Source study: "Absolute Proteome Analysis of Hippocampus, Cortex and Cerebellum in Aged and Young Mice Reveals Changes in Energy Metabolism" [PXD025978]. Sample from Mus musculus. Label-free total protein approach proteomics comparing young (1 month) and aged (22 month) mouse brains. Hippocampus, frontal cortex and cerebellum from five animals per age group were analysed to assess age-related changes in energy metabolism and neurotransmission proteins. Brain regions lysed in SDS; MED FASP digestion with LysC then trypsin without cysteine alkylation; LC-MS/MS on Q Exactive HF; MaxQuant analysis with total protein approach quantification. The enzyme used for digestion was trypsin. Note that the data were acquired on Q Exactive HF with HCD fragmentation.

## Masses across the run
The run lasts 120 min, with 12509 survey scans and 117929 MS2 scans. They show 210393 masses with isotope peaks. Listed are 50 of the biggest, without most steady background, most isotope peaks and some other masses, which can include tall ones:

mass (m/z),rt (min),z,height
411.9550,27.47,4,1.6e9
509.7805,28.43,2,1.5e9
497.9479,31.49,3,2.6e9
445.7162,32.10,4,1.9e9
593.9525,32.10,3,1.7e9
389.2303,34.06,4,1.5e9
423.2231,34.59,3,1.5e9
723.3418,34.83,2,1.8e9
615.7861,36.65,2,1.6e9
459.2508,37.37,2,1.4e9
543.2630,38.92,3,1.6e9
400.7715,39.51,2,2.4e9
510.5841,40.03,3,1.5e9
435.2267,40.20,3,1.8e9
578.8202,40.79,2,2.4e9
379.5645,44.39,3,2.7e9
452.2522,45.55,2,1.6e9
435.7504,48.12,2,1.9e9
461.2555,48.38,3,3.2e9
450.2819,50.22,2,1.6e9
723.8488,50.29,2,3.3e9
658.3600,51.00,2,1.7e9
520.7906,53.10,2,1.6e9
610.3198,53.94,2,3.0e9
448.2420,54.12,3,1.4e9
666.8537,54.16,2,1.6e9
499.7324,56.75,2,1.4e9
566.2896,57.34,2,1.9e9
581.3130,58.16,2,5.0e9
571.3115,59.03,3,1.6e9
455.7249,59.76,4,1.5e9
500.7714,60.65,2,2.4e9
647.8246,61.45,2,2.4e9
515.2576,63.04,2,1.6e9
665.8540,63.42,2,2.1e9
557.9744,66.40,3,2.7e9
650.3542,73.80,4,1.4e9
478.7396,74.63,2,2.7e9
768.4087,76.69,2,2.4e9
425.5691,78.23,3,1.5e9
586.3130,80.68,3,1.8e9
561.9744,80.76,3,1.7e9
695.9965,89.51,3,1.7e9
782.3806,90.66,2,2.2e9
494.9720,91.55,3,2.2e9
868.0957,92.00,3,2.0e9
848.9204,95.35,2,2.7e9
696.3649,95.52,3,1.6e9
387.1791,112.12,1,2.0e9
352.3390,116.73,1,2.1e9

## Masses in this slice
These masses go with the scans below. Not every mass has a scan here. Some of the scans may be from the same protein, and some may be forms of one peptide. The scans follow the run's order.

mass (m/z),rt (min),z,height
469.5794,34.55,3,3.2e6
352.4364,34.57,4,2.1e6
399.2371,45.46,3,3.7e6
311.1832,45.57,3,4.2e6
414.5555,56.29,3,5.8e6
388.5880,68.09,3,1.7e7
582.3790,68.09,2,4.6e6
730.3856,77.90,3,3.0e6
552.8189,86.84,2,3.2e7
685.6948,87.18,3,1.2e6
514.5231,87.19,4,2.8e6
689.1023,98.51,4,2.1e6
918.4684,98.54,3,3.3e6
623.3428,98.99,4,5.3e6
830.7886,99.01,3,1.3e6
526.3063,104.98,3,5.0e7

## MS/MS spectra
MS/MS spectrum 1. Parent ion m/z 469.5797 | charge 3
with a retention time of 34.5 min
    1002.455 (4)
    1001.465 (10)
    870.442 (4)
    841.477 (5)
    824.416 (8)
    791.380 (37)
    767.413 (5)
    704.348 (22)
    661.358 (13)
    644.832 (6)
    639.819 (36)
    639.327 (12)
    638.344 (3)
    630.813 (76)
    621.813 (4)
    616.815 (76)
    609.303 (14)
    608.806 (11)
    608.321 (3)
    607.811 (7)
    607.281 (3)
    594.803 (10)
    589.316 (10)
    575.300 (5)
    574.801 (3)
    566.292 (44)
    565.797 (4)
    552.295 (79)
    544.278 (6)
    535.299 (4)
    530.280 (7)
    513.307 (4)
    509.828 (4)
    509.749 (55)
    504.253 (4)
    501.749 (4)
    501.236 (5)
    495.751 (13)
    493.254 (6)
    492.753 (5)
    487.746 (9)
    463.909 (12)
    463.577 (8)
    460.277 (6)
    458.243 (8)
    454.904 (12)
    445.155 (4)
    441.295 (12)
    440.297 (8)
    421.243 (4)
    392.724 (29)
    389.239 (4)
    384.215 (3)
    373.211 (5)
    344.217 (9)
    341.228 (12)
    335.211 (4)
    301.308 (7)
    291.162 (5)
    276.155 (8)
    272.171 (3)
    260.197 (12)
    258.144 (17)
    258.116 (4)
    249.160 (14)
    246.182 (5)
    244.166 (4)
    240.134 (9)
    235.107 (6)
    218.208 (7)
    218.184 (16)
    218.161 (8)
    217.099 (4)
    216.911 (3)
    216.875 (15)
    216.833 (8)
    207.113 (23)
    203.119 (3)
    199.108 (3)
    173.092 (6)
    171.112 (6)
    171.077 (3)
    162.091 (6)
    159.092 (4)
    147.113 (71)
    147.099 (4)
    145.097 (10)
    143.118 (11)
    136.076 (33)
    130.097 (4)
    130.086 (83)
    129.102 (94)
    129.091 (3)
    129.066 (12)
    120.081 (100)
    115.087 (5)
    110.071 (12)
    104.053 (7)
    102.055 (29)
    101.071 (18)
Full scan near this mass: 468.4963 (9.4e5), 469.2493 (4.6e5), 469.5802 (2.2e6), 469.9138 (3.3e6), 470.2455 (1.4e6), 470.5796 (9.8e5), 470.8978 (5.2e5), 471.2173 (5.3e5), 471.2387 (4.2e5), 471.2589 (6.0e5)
ID: TARAIRDMCLEK [near certain, 99%]
Protein: U5 small nuclear ribonucleoprotein 200 kDa helicase (Snrnp200, Q6P4T2)
Ions assigned: y1 147.113; y2 276.155; y3 389.239; y8(2+) 504.253; b2 173.092; b6(2+) 335.211; b7(2+) 392.724; b8(2+) 458.243; b9(2+) 509.749; b10(2+) 566.292; b11(2+) 630.813; y1-H2O 129.102; y1-NH3 130.086; y2-H2O 258.144; y10-NH3(2+) 609.303; y11-NH3(2+) 644.832; b7-NH3 767.413; b7-NH3(2+) 384.215; b9-NH3 1001.465; b9-NH3(2+) 501.236; b11-H2O(2+) 621.813; a2 145.097; parent-H2O(3+) 463.577; int RAI 341.228; imm E 102.055; imm M 104.053; parent-H2O(3+) isotope 463.909
Looks chimeric with: FSDEAELK, charge 2, m/z 469.73; its peaks: b2 235.107; y2 260.197; y4 460.277; y5 589.316; y6 704.348; y7 791.380

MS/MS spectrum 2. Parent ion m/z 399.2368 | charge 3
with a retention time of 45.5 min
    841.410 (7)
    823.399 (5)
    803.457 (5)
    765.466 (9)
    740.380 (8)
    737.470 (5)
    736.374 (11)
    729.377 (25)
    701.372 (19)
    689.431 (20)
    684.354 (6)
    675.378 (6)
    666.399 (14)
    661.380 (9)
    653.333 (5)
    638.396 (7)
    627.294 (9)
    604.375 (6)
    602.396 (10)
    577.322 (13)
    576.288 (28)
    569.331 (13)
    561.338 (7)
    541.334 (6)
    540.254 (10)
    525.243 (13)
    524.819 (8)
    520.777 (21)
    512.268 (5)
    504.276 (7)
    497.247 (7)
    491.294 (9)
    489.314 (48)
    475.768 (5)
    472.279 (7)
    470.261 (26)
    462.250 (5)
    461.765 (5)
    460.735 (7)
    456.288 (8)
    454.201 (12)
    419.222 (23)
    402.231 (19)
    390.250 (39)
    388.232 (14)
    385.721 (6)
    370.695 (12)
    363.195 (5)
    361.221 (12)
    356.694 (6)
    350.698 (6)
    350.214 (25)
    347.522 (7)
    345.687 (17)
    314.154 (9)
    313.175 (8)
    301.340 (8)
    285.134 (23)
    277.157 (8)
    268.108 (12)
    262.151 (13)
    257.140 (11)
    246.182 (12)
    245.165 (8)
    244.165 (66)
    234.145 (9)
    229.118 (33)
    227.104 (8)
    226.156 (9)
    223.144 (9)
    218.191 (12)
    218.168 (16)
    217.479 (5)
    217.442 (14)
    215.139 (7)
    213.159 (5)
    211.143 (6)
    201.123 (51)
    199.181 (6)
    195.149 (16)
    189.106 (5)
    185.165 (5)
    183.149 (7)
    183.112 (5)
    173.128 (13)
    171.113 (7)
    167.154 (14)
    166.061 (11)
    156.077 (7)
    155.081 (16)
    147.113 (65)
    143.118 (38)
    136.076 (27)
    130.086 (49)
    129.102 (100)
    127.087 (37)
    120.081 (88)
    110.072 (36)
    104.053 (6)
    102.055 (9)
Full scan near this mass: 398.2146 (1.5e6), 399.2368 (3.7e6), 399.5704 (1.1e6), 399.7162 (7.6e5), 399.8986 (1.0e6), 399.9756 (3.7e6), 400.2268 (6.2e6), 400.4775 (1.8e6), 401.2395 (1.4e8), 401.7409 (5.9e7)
ID: FHADRIPIVK [near certain, 99%]
Protein: Beta-1,3-glucosyltransferase (B3glct, Q8BHT6)
Ions assigned: y1 147.113; y2 246.182; y8(2+) 456.288; y9(2+) 524.819; y9(3+) 350.214; b2 285.134; b5 627.294; b5(2+) 314.154; b6 740.380; b6(2+) 370.695; b7(2+) 419.222; b8(2+) 475.768; y1-H2O 129.102; y1-NH3 130.086; a2 257.140; imm H 110.072; imm F 120.081

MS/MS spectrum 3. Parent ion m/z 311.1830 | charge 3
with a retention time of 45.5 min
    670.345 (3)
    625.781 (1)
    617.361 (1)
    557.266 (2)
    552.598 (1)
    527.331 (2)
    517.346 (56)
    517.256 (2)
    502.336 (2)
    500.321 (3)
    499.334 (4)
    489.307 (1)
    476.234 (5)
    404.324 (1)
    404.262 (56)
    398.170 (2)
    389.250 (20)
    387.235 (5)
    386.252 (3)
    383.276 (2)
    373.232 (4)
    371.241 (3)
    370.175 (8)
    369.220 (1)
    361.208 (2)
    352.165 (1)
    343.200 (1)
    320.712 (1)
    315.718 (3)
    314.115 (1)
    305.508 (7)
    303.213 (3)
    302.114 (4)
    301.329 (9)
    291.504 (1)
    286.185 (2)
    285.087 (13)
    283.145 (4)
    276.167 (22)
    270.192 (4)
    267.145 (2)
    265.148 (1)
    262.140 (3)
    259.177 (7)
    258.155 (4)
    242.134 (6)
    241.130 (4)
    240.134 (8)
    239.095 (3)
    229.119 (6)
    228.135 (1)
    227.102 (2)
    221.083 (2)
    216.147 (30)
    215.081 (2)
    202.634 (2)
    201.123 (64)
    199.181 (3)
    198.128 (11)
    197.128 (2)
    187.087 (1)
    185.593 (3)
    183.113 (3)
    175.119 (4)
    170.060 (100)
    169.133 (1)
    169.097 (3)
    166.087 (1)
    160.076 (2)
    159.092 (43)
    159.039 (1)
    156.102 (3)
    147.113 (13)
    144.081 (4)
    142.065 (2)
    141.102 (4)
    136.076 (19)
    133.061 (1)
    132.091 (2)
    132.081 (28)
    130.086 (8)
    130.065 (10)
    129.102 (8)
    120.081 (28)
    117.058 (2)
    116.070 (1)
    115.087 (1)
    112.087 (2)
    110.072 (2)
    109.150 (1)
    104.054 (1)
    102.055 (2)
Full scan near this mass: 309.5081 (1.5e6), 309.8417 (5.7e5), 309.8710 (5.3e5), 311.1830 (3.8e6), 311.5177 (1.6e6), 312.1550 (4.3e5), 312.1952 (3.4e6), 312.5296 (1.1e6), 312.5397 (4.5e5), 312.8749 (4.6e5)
ID: WDIITRK [near certain, 99%]
Protein: U5 small nuclear ribonucleoprotein 200 kDa helicase (Snrnp200, Q6P4T2)
Ions assigned: y1 147.113; y2 303.213; y3 404.262; y3(2+) 202.634; y4 517.346; y4(2+) 259.177; y5(2+) 315.718; y6(2+) 373.232; b2 302.114; y1-H2O 129.102; y1-NH3 130.086; y2-NH3 286.185; y3-H2O 386.252; y3-NH3 387.235; y4-H2O 499.334; y4-NH3 500.321; parent-NH3(3+) 305.508; int ITR 371.241; imm R-NH3 112.087; imm W 159.092

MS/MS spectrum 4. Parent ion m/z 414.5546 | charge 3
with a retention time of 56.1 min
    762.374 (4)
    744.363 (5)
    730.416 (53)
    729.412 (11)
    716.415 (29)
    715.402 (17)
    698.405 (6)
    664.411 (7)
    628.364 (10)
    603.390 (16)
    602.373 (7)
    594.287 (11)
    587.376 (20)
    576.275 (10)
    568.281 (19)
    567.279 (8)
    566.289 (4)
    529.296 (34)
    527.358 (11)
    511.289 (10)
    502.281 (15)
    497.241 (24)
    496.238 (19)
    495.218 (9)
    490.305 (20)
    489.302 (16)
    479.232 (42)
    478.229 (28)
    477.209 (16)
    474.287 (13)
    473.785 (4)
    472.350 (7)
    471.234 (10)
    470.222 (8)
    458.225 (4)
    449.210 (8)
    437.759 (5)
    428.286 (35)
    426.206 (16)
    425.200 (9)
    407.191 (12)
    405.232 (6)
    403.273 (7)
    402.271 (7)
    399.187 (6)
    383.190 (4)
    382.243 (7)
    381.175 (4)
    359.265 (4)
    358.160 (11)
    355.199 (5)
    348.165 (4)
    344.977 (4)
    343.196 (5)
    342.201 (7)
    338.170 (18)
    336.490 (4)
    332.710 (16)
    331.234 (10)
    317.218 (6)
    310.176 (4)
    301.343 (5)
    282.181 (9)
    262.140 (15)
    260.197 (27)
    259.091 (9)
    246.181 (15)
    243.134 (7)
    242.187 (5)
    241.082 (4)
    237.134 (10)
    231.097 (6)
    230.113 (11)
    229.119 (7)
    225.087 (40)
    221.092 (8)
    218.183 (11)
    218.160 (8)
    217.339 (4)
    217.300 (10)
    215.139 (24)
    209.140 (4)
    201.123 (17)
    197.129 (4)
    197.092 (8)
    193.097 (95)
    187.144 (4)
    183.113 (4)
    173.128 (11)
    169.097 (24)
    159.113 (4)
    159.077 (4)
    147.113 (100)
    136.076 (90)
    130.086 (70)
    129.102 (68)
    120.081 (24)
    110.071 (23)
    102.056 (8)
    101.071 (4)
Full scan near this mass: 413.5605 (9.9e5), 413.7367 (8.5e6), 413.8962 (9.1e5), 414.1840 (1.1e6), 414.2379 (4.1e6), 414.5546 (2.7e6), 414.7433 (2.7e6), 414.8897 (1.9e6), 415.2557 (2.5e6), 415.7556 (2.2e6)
ID: GYEEVHVPALK [near certain, 99%]
Protein: U5 small nuclear ribonucleoprotein 200 kDa helicase (Snrnp200, Q6P4T2)
Ions assigned: y1 147.113; y2 260.197; y3 331.234; y4 428.286; y5 527.358; y6 664.411; y6(2+) 332.710; y7(2+) 382.243; y9(2+) 511.289; b2 221.092; b6(2+) 358.160; y1-H2O 129.102; y1-NH3 130.086; y2-H2O 242.187; y8-H2O(2+) 437.759; y9-H2O(2+) 502.281; a2 193.097; int PAL 282.181; int EEVH 495.218; imm E 102.056; imm H 110.071; imm Y 136.076

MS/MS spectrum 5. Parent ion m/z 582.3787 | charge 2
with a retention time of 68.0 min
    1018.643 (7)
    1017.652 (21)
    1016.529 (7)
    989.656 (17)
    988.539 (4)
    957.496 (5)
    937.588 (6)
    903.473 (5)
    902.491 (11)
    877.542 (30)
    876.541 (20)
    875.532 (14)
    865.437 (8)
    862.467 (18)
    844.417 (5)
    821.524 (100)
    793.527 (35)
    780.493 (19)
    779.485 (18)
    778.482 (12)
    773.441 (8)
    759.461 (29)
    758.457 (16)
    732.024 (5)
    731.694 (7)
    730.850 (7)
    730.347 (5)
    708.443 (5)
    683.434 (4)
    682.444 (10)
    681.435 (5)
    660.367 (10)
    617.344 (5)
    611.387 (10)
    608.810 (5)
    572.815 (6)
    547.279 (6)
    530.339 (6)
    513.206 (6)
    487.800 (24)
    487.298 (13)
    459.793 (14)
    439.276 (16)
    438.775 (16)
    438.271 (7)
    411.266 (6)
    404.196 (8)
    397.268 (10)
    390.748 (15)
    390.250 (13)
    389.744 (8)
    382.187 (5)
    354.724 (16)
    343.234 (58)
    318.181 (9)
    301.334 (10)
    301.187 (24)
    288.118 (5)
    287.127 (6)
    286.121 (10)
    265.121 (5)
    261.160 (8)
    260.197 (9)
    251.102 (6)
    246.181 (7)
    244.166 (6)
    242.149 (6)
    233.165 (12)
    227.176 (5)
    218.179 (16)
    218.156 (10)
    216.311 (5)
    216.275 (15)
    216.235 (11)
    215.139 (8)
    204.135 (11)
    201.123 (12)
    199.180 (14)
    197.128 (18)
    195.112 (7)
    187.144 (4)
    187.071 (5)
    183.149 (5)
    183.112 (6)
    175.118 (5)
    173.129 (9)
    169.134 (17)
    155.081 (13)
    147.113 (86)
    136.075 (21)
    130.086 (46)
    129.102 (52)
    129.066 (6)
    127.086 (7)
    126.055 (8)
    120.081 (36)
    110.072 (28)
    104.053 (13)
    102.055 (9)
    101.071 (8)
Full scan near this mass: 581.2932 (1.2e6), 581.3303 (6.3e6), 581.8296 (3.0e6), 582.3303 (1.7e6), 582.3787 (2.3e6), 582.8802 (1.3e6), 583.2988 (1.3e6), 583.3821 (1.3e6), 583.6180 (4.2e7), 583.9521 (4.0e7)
ID: LLERVPIPVK [near certain, 99%]
Protein: U5 small nuclear ribonucleoprotein 200 kDa helicase (Snrnp200, Q6P4T2)
Ions assigned: y1 147.113; y2 246.181; y3 343.234; y8 937.588; b2 227.176; b5 611.387; b6 708.443; b6(2+) 354.724; b7 821.524; b7(2+) 411.266; b8(2+) 459.793; b9 1017.652; y1-H2O 129.102; y1-NH3 130.086; a2 199.180; a7 793.527; a9 989.656; imm E 102.055
Looks chimeric with: MGPPPPGGLPIK, charge 2, m/z 580.83; its peaks: y2 260.197; b3 286.121; y7 681.435; y8 778.482; y9 875.532

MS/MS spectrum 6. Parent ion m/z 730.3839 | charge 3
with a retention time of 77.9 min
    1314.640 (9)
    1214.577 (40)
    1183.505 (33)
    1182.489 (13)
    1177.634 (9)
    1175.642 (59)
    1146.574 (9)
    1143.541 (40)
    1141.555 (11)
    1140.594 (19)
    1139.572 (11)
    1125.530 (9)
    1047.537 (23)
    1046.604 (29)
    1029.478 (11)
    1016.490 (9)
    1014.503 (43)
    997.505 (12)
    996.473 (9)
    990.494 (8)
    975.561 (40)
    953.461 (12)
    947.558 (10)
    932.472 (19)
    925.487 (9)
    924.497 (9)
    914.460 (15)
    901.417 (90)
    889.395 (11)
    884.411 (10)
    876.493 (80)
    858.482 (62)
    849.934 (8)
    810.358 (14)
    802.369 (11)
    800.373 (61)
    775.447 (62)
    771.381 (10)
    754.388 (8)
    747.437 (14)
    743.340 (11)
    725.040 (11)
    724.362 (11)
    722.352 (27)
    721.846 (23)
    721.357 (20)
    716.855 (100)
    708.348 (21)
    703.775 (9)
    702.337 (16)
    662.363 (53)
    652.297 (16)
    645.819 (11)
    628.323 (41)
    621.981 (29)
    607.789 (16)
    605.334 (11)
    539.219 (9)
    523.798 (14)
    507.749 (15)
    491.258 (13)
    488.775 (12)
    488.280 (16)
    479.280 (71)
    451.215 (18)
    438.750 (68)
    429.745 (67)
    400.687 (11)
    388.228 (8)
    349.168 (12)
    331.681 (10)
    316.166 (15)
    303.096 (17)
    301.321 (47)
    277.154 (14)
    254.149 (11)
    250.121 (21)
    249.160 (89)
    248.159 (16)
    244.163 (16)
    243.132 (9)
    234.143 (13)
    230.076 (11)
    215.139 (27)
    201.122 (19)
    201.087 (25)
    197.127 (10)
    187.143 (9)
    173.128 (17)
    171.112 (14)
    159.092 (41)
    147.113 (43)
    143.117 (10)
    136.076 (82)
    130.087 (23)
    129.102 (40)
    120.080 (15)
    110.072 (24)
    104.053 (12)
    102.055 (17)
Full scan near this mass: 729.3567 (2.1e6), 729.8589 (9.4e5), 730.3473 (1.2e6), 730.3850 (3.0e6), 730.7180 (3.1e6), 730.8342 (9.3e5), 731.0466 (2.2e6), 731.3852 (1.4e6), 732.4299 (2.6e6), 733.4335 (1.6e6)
ID: RLATYGITVAELTGDHQLCK [near certain, 99%]
Protein: U5 small nuclear ribonucleoprotein 200 kDa helicase (Snrnp200, Q6P4T2)
Ions assigned: y1 147.113; y2 250.121; y4 491.258; y5 628.323; y6 743.340; y7 800.373; y7(2+) 400.687; y8 901.417; y8(2+) 451.215; y9 1014.503; y9(2+) 507.749; y10 1143.541; y11 1214.577; y11(2+) 607.789; b5 605.334; b6 662.363; b6(2+) 331.681; b7 775.447; b7(2+) 388.228; b8 876.493; b8(2+) 438.750; b9 975.561; b9(2+) 488.280; b10 1046.604; b10(2+) 523.798; b11 1175.642; b16(2+) 849.934; y1-H2O 129.102; y1-NH3 130.087; y9-H2O 996.473; y10-H2O 1125.530; b8-H2O 858.482; b8-H2O(2+) 429.745; b9-H2O(2+) 479.280; a9 947.558; int GI-CO 143.117; int GI 171.112; int TV-CO 173.128; int IT-CO 187.143; int IT-H2O 197.127; int AE 201.087; int TV 201.122; int IT 215.139; int EL 243.132; imm E 102.055; imm H 110.072; imm Y 136.076

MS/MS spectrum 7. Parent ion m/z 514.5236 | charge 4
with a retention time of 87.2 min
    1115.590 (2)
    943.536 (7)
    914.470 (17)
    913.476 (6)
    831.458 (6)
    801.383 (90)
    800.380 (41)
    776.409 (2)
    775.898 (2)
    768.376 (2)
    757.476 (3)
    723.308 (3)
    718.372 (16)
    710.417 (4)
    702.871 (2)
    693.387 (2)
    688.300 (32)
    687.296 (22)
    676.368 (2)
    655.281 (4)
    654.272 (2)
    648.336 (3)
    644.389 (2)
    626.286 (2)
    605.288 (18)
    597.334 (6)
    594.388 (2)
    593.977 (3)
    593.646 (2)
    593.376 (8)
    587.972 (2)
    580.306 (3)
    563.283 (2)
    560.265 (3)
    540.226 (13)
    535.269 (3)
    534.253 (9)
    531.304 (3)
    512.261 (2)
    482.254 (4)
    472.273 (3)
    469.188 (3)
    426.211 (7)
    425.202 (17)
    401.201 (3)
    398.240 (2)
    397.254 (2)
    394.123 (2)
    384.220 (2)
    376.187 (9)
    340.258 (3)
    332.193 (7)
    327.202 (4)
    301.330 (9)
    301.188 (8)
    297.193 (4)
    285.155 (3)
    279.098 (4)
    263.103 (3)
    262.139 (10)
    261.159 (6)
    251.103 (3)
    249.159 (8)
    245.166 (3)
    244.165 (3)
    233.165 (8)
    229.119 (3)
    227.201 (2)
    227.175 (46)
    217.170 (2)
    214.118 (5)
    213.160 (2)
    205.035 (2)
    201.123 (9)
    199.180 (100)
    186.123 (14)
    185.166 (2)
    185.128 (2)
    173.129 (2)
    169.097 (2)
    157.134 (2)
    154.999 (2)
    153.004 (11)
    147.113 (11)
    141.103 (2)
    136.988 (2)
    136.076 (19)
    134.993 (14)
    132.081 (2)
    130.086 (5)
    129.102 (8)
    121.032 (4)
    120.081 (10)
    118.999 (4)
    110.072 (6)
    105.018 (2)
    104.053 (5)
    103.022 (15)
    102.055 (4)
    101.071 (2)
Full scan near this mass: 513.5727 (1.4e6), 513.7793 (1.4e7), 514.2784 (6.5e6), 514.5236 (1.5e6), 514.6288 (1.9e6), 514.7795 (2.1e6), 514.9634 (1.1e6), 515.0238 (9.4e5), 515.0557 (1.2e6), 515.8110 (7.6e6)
ID: LYDLNHNEIGELIRMPK [very likely, 90%]
Protein: U5 small nuclear ribonucleoprotein 200 kDa helicase (Snrnp200, Q6P4T2)
Ions assigned: y1 147.113; y2 244.165; y4 531.304; y5 644.389; y6 757.476; y8 943.536; y8(2+) 472.273; y13(2+) 775.898; y15(3+) 593.646; y1-H2O 129.102; y1-NH3 130.086; a2 249.159; imm E 102.055; imm M 104.053; imm H 110.072; imm Y 136.076; y15(3+) isotope 593.977
Looks chimeric with: LLLFDYDK, charge 2, m/z 513.78; its peaks: b2 227.175; y2 262.139; b3 340.258; y3 425.202; y4 540.226; y5 687.296; y6 800.380

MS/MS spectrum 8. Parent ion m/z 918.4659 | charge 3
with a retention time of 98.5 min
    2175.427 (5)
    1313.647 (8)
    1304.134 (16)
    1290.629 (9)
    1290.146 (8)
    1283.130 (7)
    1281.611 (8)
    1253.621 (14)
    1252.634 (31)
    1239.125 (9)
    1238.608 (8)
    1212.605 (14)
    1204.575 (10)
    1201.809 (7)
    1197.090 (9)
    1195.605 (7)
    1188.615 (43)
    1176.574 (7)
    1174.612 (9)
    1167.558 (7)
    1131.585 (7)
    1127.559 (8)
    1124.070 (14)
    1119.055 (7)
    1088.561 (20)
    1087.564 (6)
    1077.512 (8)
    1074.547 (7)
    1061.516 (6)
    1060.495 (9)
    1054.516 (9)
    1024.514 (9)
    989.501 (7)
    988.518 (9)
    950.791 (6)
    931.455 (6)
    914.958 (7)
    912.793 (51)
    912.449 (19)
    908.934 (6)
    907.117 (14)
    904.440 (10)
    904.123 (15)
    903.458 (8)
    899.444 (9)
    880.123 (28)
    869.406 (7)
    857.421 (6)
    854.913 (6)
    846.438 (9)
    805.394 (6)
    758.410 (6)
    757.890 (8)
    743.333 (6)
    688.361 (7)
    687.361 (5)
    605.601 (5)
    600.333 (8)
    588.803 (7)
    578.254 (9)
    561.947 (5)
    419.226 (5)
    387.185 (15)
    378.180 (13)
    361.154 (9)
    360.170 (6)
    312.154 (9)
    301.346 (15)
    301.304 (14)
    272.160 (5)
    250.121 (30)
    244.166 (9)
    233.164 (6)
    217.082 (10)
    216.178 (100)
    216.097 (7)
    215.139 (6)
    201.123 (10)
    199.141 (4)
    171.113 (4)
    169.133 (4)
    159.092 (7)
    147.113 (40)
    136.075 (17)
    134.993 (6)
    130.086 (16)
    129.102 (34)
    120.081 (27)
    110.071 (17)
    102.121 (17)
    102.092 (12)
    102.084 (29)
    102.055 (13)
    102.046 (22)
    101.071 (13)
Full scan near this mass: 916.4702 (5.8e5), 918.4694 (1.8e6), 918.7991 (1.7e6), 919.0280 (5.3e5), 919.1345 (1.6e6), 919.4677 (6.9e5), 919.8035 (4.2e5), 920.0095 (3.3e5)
ID: DTLGLFLREGSASTEVLRTEAEQCK [very likely, 90%]
Protein: U5 small nuclear ribonucleoprotein 200 kDa helicase (Snrnp200, Q6P4T2)
Ions assigned: y1 147.113; y2 250.121; y3 378.180; y5 578.254; y10(2+) 588.803; y16(2+) 854.913; y20(2+) 1127.559; y22(2+) 1212.605; y23(3+) 846.438; y24(3+) 880.123; b2 217.082; b4 387.185; b20(2+) 1088.561; b21(2+) 1124.070; b22(2+) 1188.615; b23(2+) 1252.634; b24(2+) 1304.134; y1-H2O 129.102; y1-NH3 130.086; y3-H2O 360.170; y3-NH3 361.154; y9-NH3 1060.495; y20-NH3(2+) 1119.055; b3-H2O 312.154; parent-H2O(3+) 912.449; parent-NH3(3+) 912.793; int GSA 216.097; int TLG 272.160; imm Q 101.071; imm E 102.055; imm F 120.081

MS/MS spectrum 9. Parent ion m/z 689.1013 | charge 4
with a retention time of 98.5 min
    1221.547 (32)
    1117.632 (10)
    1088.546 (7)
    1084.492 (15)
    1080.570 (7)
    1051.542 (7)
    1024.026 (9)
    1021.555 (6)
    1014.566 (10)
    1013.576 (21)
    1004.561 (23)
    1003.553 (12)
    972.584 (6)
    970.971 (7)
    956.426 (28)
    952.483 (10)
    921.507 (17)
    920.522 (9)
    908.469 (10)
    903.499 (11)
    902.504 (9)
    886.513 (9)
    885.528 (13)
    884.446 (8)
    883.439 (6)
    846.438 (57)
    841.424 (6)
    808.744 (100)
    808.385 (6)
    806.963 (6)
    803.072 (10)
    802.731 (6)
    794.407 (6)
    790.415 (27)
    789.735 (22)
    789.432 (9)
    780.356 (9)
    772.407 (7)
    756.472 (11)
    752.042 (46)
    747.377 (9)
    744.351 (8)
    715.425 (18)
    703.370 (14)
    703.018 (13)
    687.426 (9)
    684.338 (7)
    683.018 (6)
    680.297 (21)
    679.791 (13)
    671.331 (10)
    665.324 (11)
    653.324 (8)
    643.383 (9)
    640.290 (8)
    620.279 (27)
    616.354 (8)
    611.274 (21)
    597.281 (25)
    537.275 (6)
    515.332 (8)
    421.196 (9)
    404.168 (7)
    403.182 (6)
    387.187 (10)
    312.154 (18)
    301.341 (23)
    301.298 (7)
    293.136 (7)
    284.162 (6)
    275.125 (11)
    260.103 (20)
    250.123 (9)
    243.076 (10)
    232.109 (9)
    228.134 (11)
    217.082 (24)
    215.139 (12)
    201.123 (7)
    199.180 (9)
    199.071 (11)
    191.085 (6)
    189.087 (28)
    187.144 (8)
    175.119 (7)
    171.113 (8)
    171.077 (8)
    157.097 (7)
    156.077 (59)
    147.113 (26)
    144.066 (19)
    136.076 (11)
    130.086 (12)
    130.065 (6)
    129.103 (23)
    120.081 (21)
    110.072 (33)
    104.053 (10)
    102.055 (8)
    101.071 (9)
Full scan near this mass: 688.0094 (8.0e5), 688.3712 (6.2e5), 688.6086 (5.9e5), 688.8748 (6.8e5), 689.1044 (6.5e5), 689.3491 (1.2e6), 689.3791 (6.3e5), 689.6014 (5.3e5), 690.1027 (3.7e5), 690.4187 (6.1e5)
Same neutral mass as scan 8, in a different charge state and at about the same time. The peaks in common include scan 8's b2, b4, y1, y2 and y23(3+).
ID: DTLGLFLREGSASTEVLRTEAEQCK [near certain, 99%]
Protein: U5 small nuclear ribonucleoprotein 200 kDa helicase (Snrnp200, Q6P4T2)
Ions assigned: y1 147.113; y2 250.123; y11(2+) 653.324; y18(3+) 665.324; y19(3+) 703.018; y20(3+) 752.042; y21(3+) 789.735; y22(3+) 808.744; y23(3+) 846.438; b2 217.082; b4 387.187; y1-H2O 129.103; y1-NH3 130.086; y2-H2O 232.109; b2-H2O 199.071; b3-H2O 312.154; a2 189.087; imm Q 101.071; imm E 102.055; imm F 120.081

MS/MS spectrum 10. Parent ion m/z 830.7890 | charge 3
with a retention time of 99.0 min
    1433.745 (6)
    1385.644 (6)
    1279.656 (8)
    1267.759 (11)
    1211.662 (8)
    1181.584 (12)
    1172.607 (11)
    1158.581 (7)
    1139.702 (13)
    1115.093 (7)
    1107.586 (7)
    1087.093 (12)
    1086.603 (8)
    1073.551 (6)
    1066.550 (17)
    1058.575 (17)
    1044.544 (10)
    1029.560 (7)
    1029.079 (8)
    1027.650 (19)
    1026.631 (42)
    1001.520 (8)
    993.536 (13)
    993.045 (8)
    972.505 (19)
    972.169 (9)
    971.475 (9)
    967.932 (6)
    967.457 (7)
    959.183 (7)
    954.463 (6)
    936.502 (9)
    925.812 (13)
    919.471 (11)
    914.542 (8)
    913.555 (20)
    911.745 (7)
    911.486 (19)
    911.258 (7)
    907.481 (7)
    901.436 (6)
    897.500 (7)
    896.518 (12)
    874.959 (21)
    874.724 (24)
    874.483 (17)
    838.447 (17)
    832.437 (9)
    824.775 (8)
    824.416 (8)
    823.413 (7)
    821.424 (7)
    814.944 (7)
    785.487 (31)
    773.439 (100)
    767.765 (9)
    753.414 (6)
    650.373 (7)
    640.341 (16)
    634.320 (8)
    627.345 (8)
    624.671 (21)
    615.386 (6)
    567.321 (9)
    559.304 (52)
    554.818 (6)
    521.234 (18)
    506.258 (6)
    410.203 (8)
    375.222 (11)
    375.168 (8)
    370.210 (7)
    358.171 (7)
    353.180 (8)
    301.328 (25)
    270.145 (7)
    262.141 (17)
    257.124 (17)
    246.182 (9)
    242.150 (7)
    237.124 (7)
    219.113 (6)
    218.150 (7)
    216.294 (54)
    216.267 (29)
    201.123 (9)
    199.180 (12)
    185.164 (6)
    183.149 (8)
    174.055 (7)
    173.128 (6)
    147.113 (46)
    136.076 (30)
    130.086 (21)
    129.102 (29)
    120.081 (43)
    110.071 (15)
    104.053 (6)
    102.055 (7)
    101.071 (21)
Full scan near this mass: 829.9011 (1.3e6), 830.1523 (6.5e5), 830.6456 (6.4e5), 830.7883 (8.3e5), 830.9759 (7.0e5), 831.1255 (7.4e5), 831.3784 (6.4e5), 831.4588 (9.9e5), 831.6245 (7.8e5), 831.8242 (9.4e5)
ID: GDPLLDQRRLDLVHTAALMLDK [very likely, 90%]
Protein: U5 small nuclear ribonucleoprotein 200 kDa helicase (Snrnp200, Q6P4T2)
Ions assigned: y1 147.113; y2 262.141; y3 375.222; y4 506.258; y11 1211.662; y20(3+) 773.439; b11 1279.656; b11(2+) 640.341; b14(2+) 814.944; b17(2+) 936.502; b18(2+) 993.045; b19(2+) 1058.575; b20(2+) 1115.093; b21(2+) 1172.607; y1-H2O 129.102; y1-NH3 130.086; parent-H2O(3+) 824.775; imm Q 101.071; imm M 104.053; imm H 110.071

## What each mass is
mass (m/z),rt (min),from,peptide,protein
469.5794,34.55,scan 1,TARAIRDMCLEK,Snrnp200
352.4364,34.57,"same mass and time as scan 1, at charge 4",TARAIRDMCLEK,Snrnp200
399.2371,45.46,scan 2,FHADRIPIVK,B3glct
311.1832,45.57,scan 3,WDIITRK,Snrnp200
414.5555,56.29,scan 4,GYEEVHVPALK,Snrnp200
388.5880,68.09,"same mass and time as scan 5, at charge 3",LLERVPIPVK,Snrnp200
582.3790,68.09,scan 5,LLERVPIPVK,Snrnp200
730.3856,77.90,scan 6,RLATYGITVAELTGDHQLCK,Snrnp200
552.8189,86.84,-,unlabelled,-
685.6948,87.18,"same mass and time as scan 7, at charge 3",LYDLNHNEIGELIRMPK,Snrnp200
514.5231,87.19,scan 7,LYDLNHNEIGELIRMPK,Snrnp200
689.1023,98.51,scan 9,DTLGLFLREGSASTEVLRTEAEQCK,Snrnp200
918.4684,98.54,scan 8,DTLGLFLREGSASTEVLRTEAEQCK,Snrnp200
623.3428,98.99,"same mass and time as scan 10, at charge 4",GDPLLDQRRLDLVHTAALMLDK,Snrnp200
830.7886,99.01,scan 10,GDPLLDQRRLDLVHTAALMLDK,Snrnp200
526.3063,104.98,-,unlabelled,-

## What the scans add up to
- Scans 1, 3, 4, 5, 6, 7, 8, 9 and 10: 8 peptides of U5 small nuclear ribonucleoprotein 200 kDa helicase (Snrnp200, Q6P4T2). These scans cover residues 441-451, 558-577, 593-599, 734-770, 945-966, 1040-1049 and 1153-1169 of its 2136 residues.